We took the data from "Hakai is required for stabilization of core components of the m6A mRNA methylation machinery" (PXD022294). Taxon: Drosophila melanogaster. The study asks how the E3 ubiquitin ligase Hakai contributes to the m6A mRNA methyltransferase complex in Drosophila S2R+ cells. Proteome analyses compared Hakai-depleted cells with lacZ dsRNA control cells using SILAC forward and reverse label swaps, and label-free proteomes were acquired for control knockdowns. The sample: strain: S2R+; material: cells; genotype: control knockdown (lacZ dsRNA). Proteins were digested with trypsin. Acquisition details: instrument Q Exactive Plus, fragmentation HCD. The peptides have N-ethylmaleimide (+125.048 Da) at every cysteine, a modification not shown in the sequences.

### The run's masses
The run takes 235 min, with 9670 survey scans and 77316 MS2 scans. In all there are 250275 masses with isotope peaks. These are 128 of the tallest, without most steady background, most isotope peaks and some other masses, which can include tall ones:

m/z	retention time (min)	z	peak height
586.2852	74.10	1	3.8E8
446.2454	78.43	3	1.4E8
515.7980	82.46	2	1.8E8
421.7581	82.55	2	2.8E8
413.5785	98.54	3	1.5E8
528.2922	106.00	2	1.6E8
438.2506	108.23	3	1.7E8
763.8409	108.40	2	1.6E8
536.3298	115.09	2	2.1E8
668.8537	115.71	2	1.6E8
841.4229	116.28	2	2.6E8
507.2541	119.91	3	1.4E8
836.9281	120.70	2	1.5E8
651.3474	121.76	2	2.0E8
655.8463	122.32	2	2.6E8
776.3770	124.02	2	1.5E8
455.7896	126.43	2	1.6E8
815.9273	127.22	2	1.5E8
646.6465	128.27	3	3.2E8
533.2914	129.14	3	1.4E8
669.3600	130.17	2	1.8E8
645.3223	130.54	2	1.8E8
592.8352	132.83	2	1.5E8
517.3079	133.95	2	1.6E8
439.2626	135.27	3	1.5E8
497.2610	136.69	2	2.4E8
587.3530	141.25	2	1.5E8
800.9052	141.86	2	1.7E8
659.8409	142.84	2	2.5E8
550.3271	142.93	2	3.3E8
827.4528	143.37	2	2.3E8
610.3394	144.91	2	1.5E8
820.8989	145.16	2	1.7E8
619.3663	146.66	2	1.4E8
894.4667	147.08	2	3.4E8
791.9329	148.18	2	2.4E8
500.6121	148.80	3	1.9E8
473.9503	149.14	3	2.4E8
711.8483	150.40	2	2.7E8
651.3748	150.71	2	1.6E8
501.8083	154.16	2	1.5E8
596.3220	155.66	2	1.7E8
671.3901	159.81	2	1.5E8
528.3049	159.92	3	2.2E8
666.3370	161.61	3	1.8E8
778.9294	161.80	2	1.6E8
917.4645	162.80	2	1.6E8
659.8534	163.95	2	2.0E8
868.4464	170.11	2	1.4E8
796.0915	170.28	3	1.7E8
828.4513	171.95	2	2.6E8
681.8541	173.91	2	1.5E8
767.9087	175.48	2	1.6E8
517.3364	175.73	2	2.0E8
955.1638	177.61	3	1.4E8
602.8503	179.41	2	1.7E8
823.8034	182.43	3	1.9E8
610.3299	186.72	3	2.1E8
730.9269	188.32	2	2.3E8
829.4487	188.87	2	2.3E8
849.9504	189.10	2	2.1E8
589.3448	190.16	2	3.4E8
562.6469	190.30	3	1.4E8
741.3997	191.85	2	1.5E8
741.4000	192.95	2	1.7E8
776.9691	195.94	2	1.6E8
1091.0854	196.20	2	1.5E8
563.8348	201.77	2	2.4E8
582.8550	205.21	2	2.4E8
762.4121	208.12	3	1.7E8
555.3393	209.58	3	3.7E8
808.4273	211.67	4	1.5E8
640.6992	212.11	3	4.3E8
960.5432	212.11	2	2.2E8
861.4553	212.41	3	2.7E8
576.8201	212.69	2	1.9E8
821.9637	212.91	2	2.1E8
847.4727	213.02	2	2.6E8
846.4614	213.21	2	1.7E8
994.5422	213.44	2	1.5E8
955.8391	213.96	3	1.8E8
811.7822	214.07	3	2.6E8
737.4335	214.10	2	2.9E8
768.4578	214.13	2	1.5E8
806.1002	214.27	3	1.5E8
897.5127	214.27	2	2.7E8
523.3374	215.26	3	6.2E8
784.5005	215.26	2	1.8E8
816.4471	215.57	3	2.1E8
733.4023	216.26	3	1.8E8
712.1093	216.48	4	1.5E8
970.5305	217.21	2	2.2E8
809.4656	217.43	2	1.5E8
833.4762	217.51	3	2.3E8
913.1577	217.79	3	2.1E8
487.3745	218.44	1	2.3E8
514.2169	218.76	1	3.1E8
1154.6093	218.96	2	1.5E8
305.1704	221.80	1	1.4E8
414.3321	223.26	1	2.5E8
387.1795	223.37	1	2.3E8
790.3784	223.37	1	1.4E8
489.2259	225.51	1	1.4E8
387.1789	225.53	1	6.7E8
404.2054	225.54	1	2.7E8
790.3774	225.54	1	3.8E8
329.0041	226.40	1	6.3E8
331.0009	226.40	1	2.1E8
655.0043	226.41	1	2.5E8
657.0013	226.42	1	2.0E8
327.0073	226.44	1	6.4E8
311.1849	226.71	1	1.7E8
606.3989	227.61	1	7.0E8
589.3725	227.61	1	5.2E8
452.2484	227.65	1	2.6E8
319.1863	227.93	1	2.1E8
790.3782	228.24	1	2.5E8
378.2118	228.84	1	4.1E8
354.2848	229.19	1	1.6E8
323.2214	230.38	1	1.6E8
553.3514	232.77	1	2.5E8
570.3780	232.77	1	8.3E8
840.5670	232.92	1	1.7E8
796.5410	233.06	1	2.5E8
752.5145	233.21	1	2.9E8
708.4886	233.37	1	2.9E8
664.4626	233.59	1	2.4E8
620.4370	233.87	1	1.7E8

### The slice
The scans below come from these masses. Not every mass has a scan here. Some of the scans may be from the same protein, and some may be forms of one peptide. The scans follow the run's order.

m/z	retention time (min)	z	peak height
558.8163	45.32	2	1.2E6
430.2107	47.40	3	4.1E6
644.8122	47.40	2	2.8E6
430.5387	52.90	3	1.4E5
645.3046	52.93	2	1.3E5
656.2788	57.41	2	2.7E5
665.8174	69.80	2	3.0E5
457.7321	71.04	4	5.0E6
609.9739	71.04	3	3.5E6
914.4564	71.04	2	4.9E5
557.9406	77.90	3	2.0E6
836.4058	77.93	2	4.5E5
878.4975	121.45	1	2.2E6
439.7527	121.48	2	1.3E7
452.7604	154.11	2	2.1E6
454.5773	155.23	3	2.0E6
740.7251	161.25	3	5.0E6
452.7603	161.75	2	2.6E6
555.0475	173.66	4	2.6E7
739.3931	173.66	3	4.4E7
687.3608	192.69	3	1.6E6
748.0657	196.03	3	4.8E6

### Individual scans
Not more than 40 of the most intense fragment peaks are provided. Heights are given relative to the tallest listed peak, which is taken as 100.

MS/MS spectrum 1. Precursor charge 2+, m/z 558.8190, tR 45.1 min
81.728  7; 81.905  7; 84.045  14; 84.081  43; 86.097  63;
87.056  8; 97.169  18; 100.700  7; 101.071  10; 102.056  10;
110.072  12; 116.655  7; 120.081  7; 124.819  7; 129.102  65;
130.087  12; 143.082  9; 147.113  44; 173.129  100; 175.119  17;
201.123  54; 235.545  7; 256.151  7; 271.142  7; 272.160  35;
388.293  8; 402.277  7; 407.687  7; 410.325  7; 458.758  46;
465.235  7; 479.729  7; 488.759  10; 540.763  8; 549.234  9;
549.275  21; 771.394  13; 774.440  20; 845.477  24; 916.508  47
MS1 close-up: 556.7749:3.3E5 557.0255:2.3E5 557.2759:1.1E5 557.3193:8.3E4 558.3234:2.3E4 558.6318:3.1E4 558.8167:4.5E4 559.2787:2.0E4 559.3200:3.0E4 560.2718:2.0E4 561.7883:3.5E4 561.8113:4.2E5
Proposed peptide: SLAAQEEKIK
Posterior probability: 65%
Runners-up: another sequence or form (35%)
Protein: Spectrin alpha chain (alpha-Spec, P13395), if the peptide is right
Explained peaks: y1 147.113, y3 388.293, y6 774.440, y7 845.477, y8 916.508, y8(2+) 458.758, b2 201.123, b3 272.160, y1-H2O 129.102, y1-NH3 130.087, a2 173.129, int AA 143.082, int AAQ 271.142, immonium E-H2O 84.045, immonium K-NH3 84.081, immonium L/I 86.097, immonium Q 101.071, immonium E 102.056

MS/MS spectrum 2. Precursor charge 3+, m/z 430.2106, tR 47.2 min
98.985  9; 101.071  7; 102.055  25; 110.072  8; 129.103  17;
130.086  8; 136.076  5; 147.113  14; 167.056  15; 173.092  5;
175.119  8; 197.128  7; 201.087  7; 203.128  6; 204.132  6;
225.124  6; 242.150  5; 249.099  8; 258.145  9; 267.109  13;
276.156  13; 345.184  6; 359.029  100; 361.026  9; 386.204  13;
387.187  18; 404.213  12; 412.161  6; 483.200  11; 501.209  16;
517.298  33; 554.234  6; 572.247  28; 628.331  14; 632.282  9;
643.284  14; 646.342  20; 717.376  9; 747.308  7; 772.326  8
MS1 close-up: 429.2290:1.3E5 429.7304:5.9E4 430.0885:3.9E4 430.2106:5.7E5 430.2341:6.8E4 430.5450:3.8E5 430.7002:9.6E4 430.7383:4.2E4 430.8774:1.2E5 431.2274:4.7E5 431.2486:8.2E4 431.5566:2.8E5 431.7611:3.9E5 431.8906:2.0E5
Proposed peptide: EHYAAAEIQEK
Posterior probability: 99%
Protein: Spectrin alpha chain (alpha-Spec, P13395)
Explained peaks: y1 147.113, y2 276.156, y3 404.213, y4 517.298, y5 646.342, y6 717.376, b2 267.109, b4 501.209, b5 572.247, b6 643.284, b7 772.326, y1-H2O 129.103, y1-NH3 130.086, y2-H2O 258.145, y3-H2O 386.204, y3-NH3 387.187, y5-H2O 628.331, b2-H2O 249.099, b3-H2O 412.161, b4-H2O 483.200, b5-H2O 554.234, a1 102.055, int AE-CO 173.092, int AE 201.087, int IQ 242.150, immonium Q 101.071, immonium H 110.072, immonium Y 136.076

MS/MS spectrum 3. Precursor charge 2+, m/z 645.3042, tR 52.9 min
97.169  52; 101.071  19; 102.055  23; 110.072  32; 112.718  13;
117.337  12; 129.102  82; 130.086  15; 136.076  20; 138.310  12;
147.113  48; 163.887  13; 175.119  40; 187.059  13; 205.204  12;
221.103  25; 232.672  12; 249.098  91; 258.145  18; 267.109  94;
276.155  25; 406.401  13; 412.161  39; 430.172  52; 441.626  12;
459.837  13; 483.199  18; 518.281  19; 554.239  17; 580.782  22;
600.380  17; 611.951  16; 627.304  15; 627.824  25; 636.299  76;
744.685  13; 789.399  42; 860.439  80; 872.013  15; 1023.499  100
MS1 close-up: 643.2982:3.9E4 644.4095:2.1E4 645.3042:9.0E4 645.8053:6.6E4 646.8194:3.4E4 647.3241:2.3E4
Relative to scan 2, the neutral mass is about 0.98 Da heavier. Shared peaks include that scan's b2, y1 and y2. Moved by the same mass: scan 2's y4 to 518.281.
Proposed peptide: EHYAAAEIQ[+0.9840]EK
Posterior probability: 98%
Protein: Spectrin alpha chain (alpha-Spec, P13395)
Explained peaks: y1 147.113, y2 276.155, y4 518.281, y7 789.399, y8 860.439, y9 1023.499, y10(2+) 580.782, b2 267.109, b3 430.172, y1-H2O 129.102, y1-NH3 130.086, y2-H2O 258.145, b2-H2O 249.098, b3-H2O 412.161, b4-H2O 483.199, b5-H2O 554.239, a1 102.055, precursor-H2O(2+) 636.299, immonium H 110.072, immonium Y 136.076

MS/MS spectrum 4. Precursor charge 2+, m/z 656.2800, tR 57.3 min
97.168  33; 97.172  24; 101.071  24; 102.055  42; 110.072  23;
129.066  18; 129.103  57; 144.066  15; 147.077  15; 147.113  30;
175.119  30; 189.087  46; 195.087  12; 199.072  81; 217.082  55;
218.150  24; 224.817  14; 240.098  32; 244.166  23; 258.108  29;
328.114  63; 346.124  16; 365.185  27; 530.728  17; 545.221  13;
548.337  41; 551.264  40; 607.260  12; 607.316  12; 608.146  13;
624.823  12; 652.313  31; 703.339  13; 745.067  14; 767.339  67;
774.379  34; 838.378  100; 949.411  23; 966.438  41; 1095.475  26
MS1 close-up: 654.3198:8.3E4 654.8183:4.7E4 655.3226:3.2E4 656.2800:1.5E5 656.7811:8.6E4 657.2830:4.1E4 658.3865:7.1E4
Proposed peptide: DTEQADTWM[+15.9949]AK
Posterior probability: 99%
Protein: Spectrin alpha chain (alpha-Spec, P13395)
Explained peaks: y1 147.113, y2 218.150, y3 365.185, y4 551.264, y5 652.313, y6 767.339, y7 838.378, y8 966.438, y9 1095.475, b2 217.082, b3 346.124, b5 545.221, y1-H2O 129.103, y6-CH4SO 703.339, y7-CH4SO 774.379, y8-NH3 949.411, b2-H2O 199.072, b3-H2O 328.114, a2 189.087, int EQ-H2O 240.098, int EQ 258.108, immonium Q 101.071, immonium E 102.055

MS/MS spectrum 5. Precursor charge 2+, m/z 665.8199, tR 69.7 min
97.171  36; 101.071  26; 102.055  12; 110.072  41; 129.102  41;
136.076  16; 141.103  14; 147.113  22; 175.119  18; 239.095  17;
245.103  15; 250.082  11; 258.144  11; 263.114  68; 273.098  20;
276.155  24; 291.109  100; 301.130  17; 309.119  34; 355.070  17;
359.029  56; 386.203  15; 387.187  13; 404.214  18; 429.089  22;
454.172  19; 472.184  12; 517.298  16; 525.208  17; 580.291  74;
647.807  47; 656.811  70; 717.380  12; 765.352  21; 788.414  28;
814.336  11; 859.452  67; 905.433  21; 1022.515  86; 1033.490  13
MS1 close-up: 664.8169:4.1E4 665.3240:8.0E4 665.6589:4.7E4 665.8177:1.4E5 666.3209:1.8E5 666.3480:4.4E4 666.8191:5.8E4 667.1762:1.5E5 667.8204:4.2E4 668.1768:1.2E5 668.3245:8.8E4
Compared with scan 2, this peptide measures about 42.02 Da heavier. Shared peaks include that scan's y1, y2, y3, y4 and y6. Shifted by that mass: scan 2's b2 to 309.119, b7 to 814.336.
Proposed peptide: [+42.0106]-EHYAAAEIQEK
Posterior probability: 75%
Runners-up: another sequence or form (25%)
Protein: Spectrin alpha chain (alpha-Spec, P13395), if the peptide is right
Explained peaks: y1 147.113, y2 276.155, y3 404.214, y4 517.298, y6 717.380, y7 788.414, y8 859.452, y9 1022.515, y10(2+) 580.291, b2 309.119, b3 472.184, b7 814.336, y1-H2O 129.102, y2-H2O 258.144, y3-H2O 386.203, y3-NH3 387.187, b2-H2O 291.109, b3-H2O 454.172, b4-H2O 525.208, precursor-H2O(2+) 656.811, int HY 301.130, immonium Q 101.071, immonium E 102.055, immonium H 110.072, immonium Y 136.076

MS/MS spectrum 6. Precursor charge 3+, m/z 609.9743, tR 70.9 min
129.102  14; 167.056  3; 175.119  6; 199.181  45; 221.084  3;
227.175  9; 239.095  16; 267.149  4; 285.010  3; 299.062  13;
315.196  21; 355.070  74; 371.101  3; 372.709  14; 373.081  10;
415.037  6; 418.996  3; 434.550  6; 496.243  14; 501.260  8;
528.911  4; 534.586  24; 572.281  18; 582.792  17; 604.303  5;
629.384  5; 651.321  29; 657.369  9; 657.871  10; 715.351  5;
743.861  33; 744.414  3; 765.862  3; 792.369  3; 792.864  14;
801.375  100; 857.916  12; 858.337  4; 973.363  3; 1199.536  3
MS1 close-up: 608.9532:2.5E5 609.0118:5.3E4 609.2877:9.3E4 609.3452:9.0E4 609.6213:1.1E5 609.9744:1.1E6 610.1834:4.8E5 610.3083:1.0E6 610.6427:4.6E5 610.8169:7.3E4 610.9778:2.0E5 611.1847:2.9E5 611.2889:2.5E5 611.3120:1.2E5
Proposed peptide: LIDGQHYAADDVAQRR
Posterior probability: 99%
Protein: Spectrin alpha chain (alpha-Spec, P13395)
Explained peaks: y1 175.119, y5 629.384, y5(2+) 315.196, y6 744.414, y6(2+) 372.709, y9(2+) 501.260, y10(2+) 582.792, y11(2+) 651.321, y12(2+) 715.351, y13(2+) 743.861, y13(3+) 496.243, y14(2+) 801.375, y14(3+) 534.586, y15(2+) 857.916, y15(3+) 572.281, b2 227.175, b11 1199.536, y14-H2O(2+) 792.369, y14-NH3(2+) 792.864, a2 199.181, precursor-NH3(3+) 604.303

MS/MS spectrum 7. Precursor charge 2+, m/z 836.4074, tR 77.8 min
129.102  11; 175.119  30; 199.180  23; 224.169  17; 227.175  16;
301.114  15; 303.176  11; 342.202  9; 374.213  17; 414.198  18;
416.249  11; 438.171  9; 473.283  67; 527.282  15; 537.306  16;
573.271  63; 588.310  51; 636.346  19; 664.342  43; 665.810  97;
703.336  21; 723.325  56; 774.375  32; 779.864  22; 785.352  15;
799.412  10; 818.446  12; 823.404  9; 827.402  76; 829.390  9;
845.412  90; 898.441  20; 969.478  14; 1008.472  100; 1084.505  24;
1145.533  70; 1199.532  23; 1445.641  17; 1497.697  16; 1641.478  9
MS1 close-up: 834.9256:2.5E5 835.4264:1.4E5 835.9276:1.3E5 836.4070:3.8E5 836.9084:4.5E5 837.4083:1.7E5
Relative to scan 6, this peptide measures about 156.10 Da lighter. The peaks in common include that scan's b2, b11 and y1. Shifted by that mass, divided by the ion's charge: scan 6's y5 to 473.283 (y4 here), y6 to 588.310 (y5 here), y11(2+) to 573.271 (y10(2+) here), y13(2+) to 665.810 (y12(2+) here), y14(2+) to 723.325 (y13(2+) here).
Proposed peptide: LIDGQHYAADDVAQR
Posterior probability: 99%
Protein: Spectrin alpha chain (alpha-Spec, P13395)
Explained peaks: y1 175.119, y2 303.176, y3 374.213, y4 473.283, y5 588.310, y6 703.336, y7 774.375, y8 845.412, y9 1008.472, y10 1145.533, y10(2+) 573.271, y12(2+) 665.810, y13 1445.641, y13(2+) 723.325, y14(2+) 779.864, b2 227.175, b3 342.202, b5 527.282, b6 664.342, b7 827.402, b8 898.441, b9 969.478, b10 1084.505, b11 1199.532, b14 1497.697, a2 199.180, a6 636.346, a7 799.412, int DGQ 301.114, int IDGQ 414.198, int DGQH 438.171

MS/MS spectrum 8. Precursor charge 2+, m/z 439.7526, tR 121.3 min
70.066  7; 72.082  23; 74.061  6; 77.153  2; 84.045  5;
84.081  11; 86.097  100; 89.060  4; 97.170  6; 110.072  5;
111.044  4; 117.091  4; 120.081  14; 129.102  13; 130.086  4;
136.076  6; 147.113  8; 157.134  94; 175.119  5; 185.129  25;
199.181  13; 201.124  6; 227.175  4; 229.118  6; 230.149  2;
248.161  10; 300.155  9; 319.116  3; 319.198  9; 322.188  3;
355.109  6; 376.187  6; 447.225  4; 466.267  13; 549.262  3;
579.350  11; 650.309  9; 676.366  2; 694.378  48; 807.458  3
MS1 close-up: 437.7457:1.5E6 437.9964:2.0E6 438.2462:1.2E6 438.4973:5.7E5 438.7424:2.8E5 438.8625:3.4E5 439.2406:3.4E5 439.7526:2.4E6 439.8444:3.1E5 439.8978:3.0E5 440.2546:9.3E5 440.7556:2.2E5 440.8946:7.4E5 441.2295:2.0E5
Proposed peptide: ALDIFATK
Posterior probability: 99%
Protein: Spectrin alpha chain (alpha-Spec, P13395)
Explained peaks: y1 147.113, y2 248.161, y3 319.198, y4 466.267, y5 579.350, y6 694.378, y7 807.458, b2 185.129, b3 300.155, y1-H2O 129.102, y1-NH3 130.086, y2-H2O 230.149, y6-H2O 676.366, a2 157.134, int LD-CO 201.124, int LD 229.118, int DIF 376.187, int DIFA 447.225, immonium T 74.061, immonium K-NH3 84.081, immonium L/I 86.097, immonium F 120.081

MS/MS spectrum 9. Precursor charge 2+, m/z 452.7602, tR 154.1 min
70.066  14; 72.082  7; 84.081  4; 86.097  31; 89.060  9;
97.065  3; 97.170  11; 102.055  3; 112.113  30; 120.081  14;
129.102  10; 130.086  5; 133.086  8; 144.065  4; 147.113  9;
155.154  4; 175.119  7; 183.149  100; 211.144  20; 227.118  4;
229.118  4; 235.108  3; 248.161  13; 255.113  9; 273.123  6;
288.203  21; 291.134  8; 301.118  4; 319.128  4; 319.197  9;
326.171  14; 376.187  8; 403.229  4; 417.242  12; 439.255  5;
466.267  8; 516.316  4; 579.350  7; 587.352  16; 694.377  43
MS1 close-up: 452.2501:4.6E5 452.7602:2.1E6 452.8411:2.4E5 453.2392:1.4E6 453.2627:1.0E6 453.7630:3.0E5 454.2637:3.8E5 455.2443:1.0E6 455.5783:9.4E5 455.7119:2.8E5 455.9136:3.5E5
Against scan 8, this peptide measures about 26.02 Da heavier. The peaks in common include that scan's y1, y2, y3, y4, y5 and y6. Shifted by that mass: that scan's b2 to 211.144, b3 to 326.171.
Proposed peptide: [+26.0157]-ALDIFATK
Posterior probability: 80%
Runners-up: another sequence or form (20%)
Protein: Spectrin alpha chain (alpha-Spec, P13395), if the peptide is right
Explained peaks: y1 147.113, y2 248.161, y3 319.197, y4 466.267, y5 579.350, y6 694.377, b2 211.144, b3 326.171, b4 439.255, y1-H2O 129.102, y1-NH3 130.086, a1 70.066, a2 183.149, int LD 229.118, int DIF 376.187, immonium K-NH3 84.081, immonium L/I 86.097, immonium F 120.081

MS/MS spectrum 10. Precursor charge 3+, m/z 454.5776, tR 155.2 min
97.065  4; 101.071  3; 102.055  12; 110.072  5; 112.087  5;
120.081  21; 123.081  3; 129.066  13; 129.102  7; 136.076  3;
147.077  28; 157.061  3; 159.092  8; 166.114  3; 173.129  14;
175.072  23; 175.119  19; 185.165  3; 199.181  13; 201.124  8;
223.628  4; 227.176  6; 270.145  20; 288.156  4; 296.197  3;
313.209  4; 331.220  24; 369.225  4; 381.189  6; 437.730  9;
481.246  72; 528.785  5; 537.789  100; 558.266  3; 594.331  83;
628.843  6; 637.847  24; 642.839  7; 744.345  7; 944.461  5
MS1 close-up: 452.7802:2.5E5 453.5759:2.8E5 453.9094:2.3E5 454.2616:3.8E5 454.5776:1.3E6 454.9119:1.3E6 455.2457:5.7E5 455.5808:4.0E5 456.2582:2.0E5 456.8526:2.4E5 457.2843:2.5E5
Proposed peptide: SSLLSLWEDRR
Posterior probability: 99%
Protein: Spectrin alpha chain (alpha-Spec, P13395)
Explained peaks: y1 175.119, y2 331.220, y2(2+) 166.114, y3(2+) 223.628, y5(2+) 381.189, y6(2+) 437.730, y7(2+) 481.246, y8(2+) 537.789, y9(2+) 594.331, y10(2+) 637.847, b2 175.072, b3 288.156, y2-H2O 313.209, y4-NH3 558.266, y5-NH3 744.345, y7-NH3 944.461, y8-H2O(2+) 528.785, y10-H2O(2+) 628.843, b2-H2O 157.061, b3-H2O 270.145, a2 147.077, int SL-CO 173.129, int LL-CO 199.181, int SL 201.124, int LL 227.176, immonium E 102.055, immonium R-NH3 112.087, immonium W 159.092

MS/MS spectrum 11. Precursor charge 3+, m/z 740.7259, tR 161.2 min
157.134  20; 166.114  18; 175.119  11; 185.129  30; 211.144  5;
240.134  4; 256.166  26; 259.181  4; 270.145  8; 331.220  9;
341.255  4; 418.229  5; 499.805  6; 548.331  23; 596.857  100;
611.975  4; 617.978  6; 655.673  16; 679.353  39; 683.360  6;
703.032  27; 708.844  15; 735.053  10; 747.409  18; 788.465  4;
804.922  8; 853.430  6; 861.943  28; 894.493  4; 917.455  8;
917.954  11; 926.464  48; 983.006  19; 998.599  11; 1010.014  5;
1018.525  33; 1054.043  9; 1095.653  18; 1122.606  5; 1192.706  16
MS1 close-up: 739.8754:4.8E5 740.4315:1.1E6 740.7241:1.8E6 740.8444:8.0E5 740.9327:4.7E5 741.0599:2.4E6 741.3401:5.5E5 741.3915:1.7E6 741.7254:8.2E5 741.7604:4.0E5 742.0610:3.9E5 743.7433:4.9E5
Against scan 10, the neutral mass is about 858.44 Da heavier. Recurring here: that scan's y1, y2 and y2(2+).
Proposed peptide: LAALENDKSSLLSLW[+3.9949]EDRR
Posterior probability: 75%
Runners-up: another sequence or form (25%)
Protein: Spectrin alpha chain (alpha-Spec, P13395), if the peptide is right
Explained peaks: y1 175.119, y2 331.220, y2(2+) 166.114, y11(2+) 683.360, y12(2+) 747.409, y13(2+) 804.922, y14(2+) 861.943, y15(2+) 926.464, y16(2+) 983.006, y16(3+) 655.673, y17(2+) 1018.525, y17(3+) 679.353, y18(2+) 1054.043, y18(3+) 703.032, b2 185.129, b3 256.166, y14-NH3(2+) 853.430, y15-H2O(2+) 917.455, y15-NH3(2+) 917.954, y17-NH3(2+) 1010.014, a2 157.134, precursor-NH3(3+) 735.053

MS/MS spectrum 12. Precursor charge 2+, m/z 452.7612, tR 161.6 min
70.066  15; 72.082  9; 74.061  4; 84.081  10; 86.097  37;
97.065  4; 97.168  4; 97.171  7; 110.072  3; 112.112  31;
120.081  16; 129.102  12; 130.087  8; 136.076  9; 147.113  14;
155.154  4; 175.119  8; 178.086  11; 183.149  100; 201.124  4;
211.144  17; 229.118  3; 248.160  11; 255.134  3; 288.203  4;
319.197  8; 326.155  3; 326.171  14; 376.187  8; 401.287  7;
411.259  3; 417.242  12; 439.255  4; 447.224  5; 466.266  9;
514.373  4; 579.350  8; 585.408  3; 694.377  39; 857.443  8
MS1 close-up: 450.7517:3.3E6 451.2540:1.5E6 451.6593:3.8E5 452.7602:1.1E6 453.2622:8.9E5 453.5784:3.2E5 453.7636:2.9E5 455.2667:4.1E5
Compared with scan 8, the neutral mass is about 26.02 Da heavier. The peaks in common include scan 8's y1, y2, y3, y4, y5 and y6. Shifted by that mass: that scan's b2 to 211.144, b3 to 326.171.
Proposed peptide: [+26.0157]-ALDIFATK
Posterior probability: 75%
Runners-up: another sequence or form (25%)
Protein: Spectrin alpha chain (alpha-Spec, P13395), if the peptide is right
Explained peaks: y1 147.113, y2 248.160, y3 319.197, y4 466.266, y5 579.350, y6 694.377, b2 211.144, b3 326.171, b4 439.255, y1-H2O 129.102, y1-NH3 130.087, a1 70.066, a2 183.149, a4 411.259, int LD-CO 201.124, int LD 229.118, int DIF 376.187, int DIFA 447.224, immonium T 74.061, immonium K-NH3 84.081, immonium L/I 86.097, immonium F 120.081

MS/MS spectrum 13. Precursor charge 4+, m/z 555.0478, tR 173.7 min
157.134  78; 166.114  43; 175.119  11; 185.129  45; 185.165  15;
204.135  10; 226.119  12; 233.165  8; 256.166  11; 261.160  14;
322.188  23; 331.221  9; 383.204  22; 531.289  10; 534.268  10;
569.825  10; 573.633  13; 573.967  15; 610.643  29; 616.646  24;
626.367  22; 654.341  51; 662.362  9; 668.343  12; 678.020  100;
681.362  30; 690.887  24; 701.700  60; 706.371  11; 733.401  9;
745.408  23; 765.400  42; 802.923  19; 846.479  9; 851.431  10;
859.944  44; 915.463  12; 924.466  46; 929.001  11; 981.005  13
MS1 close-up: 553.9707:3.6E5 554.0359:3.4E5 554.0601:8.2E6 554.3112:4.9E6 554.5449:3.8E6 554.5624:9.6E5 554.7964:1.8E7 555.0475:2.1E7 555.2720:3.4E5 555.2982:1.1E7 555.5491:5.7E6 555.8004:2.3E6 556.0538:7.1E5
Proposed peptide: LAALENDKSSLLSLWEDRR as its M+1 isotope
Posterior probability: 99%
Protein: Spectrin alpha chain (alpha-Spec, P13395)
Explained peaks: y1 175.119, y2 331.221, y2(2+) 166.114, y11(2+) 681.362, y12(2+) 745.408, y13(2+) 802.923, y14(2+) 859.944, y14(3+) 573.633, y15(2+) 924.466, y15(3+) 616.646, y16(2+) 981.005, y16(3+) 654.341, y17(3+) 678.020, y18(3+) 701.700, b2 185.129, b3 256.166, y14-NH3(2+) 851.431, y15-H2O(2+) 915.463, a2 157.134, y14(3+)+i 573.967

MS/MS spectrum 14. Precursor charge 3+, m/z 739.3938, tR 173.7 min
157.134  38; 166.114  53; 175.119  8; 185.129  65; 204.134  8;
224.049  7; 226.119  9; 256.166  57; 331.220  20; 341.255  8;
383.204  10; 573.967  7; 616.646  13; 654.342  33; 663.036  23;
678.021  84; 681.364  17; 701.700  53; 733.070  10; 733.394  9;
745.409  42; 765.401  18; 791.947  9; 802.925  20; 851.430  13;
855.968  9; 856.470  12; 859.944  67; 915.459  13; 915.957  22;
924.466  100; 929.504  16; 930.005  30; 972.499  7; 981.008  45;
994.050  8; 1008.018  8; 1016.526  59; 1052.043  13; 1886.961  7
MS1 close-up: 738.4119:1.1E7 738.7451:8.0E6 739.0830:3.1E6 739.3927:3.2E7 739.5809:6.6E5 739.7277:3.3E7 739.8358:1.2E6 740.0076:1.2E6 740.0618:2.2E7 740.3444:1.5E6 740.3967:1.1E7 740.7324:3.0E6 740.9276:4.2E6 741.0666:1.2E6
Compared with scan 10, the neutral mass is about 854.45 Da heavier. Recurring here: scan 10's y1, y2 and y2(2+).
Proposed peptide: LAALENDKSSLLSLWEDRR
Posterior probability: 99%
Protein: Spectrin alpha chain (alpha-Spec, P13395)
Explained peaks: y1 175.119, y2 331.220, y2(2+) 166.114, y11(2+) 681.364, y12(2+) 745.409, y13(2+) 802.925, y14(2+) 859.944, y15(2+) 924.466, y16(2+) 981.008, y16(3+) 654.342, y17(2+) 1016.526, y17(3+) 678.021, y18(2+) 1052.043, y18(3+) 701.700, b2 185.129, b3 256.166, y14-NH3(2+) 851.430, y15-H2O(2+) 915.459, y15-NH3(2+) 915.957, y16-NH3(2+) 972.499, y17-NH3(2+) 1008.018, a2 157.134, precursor-H2O(3+) 733.394

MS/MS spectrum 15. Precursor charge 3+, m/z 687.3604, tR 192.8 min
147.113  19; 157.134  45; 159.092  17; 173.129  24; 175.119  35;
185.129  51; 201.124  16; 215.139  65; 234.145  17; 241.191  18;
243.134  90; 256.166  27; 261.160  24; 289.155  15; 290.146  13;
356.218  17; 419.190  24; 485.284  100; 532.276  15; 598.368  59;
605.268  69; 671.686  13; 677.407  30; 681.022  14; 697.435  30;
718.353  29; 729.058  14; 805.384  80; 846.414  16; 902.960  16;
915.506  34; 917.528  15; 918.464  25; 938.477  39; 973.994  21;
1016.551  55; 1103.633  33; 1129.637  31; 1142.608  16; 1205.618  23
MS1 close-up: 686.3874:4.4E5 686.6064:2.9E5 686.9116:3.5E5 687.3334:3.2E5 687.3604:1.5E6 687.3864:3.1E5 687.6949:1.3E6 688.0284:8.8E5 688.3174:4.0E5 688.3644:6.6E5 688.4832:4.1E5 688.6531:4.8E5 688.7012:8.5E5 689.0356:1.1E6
Compared with scan 14, this peptide measures about 156.10 Da lighter. The peaks in common include that scan's b2, b3 and y1. Moved by the same mass, divided by the ion's charge: scan 14's y15(2+) to 846.414 (y14(2+) here), y16(2+) to 902.960 (y15(2+) here), y17(2+) to 938.477 (y16(2+) here), y18(2+) to 973.994 (y17(2+) here).
Proposed peptide: LAALENDKSSLLSLWEDR
Posterior probability: 99%
Protein: Spectrin alpha chain (alpha-Spec, P13395)
Explained peaks: y1 175.119, y2 290.146, y3 419.190, y4 605.268, y5 718.353, y6 805.384, y7 918.464, y10 1205.618, y14(2+) 846.414, y15(2+) 902.960, y16(2+) 938.477, y17(2+) 973.994, b2 185.129, b3 256.166, b11 1142.608, a2 157.134, int SL-CO 173.129, int SL 201.124, int LE-CO 215.139, int LE 243.134, immonium W 159.092

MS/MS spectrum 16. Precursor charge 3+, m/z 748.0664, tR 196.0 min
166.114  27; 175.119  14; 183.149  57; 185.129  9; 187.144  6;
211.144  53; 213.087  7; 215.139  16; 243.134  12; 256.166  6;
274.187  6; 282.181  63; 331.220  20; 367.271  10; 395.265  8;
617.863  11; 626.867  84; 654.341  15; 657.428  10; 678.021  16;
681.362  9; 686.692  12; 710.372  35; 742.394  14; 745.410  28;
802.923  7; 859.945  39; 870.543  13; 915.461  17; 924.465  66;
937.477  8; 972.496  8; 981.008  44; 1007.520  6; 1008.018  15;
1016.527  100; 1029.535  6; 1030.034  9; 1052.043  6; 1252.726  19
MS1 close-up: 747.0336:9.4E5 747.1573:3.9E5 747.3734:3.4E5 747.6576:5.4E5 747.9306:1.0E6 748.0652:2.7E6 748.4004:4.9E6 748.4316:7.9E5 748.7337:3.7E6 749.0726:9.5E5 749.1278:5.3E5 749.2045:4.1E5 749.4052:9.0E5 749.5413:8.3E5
Relative to scan 14, this peptide measures about 26.02 Da heavier. Shared peaks include that scan's y13(2+), y14(2+), y15(2+), y16(2+), y16(3+), y17(2+), y17(3+) and y18(2+). Moved by the same mass: scan 14's b2 to 211.144, b3 to 282.181.
Proposed peptide: [+26.0157]-LAALENDKSSLLSLWEDRR
Posterior probability: 85%
Runners-up: another sequence or form (15%)
Protein: Spectrin alpha chain (alpha-Spec, P13395)
Explained peaks: y1 175.119, y2 331.220, y2(2+) 166.114, y11(2+) 681.362, y12(2+) 745.410, y13(2+) 802.923, y14(2+) 859.945, y15(2+) 924.465, y16(2+) 981.008, y16(3+) 654.341, y17(2+) 1016.527, y17(3+) 678.021, y18(2+) 1052.043, b2 211.144, b3 282.181, b4 395.265, y15-H2O(2+) 915.461, y16-NH3(2+) 972.496, y17-H2O(2+) 1007.520, y17-NH3(2+) 1008.018, a2 183.149, a4 367.271, precursor-NH3(3+) 742.394, int AL 185.129, int LE-CO 215.139, int LE 243.134, int AAL 256.166

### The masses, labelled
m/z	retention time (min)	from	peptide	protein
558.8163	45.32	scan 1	SLAAQEEKIK (uncertain)	alpha-Spec, if the peptide is right
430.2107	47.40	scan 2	EHYAAAEIQEK	alpha-Spec
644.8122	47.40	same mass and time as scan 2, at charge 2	EHYAAAEIQEK	alpha-Spec
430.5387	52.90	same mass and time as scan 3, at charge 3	EHYAAAEIQ[+0.9840]EK	alpha-Spec
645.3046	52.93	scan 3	EHYAAAEIQ[+0.9840]EK	alpha-Spec
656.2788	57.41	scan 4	DTEQADTWM[+15.9949]AK	alpha-Spec
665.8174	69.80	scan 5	[+42.0106]-EHYAAAEIQEK (uncertain)	alpha-Spec, if the peptide is right
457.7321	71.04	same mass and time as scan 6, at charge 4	LIDGQHYAADDVAQRR	alpha-Spec
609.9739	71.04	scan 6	LIDGQHYAADDVAQRR	alpha-Spec
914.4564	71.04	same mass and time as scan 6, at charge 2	LIDGQHYAADDVAQRR	alpha-Spec
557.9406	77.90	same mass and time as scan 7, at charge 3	LIDGQHYAADDVAQR	alpha-Spec
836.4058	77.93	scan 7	LIDGQHYAADDVAQR	alpha-Spec
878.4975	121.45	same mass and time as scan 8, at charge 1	ALDIFATK	alpha-Spec
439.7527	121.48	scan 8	ALDIFATK	alpha-Spec
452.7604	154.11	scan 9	[+26.0157]-ALDIFATK (uncertain)	alpha-Spec, if the peptide is right
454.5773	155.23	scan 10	SSLLSLWEDRR	alpha-Spec
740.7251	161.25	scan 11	LAALENDKSSLLSLW[+3.9949]EDRR (uncertain)	alpha-Spec, if the peptide is right
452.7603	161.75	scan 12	[+26.0157]-ALDIFATK (uncertain)	alpha-Spec, if the peptide is right
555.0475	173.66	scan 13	LAALENDKSSLLSLWEDRR as its M+1 isotope	alpha-Spec
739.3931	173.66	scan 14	LAALENDKSSLLSLWEDRR	alpha-Spec
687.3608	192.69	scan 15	LAALENDKSSLLSLWEDR	alpha-Spec
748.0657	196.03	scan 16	[+26.0157]-LAALENDKSSLLSLWEDRR	alpha-Spec

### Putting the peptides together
- Scans 2, 3, 4, 6, 7, 8, 10, 13, 14, 15 and 16: 8 peptides of Spectrin alpha chain (alpha-Spec, P13395). These scans cover residues 434-463, 478-488 and 528-551 of its 2415 residues. Scans 1, 5, 9, 11 and 12 may belong here too.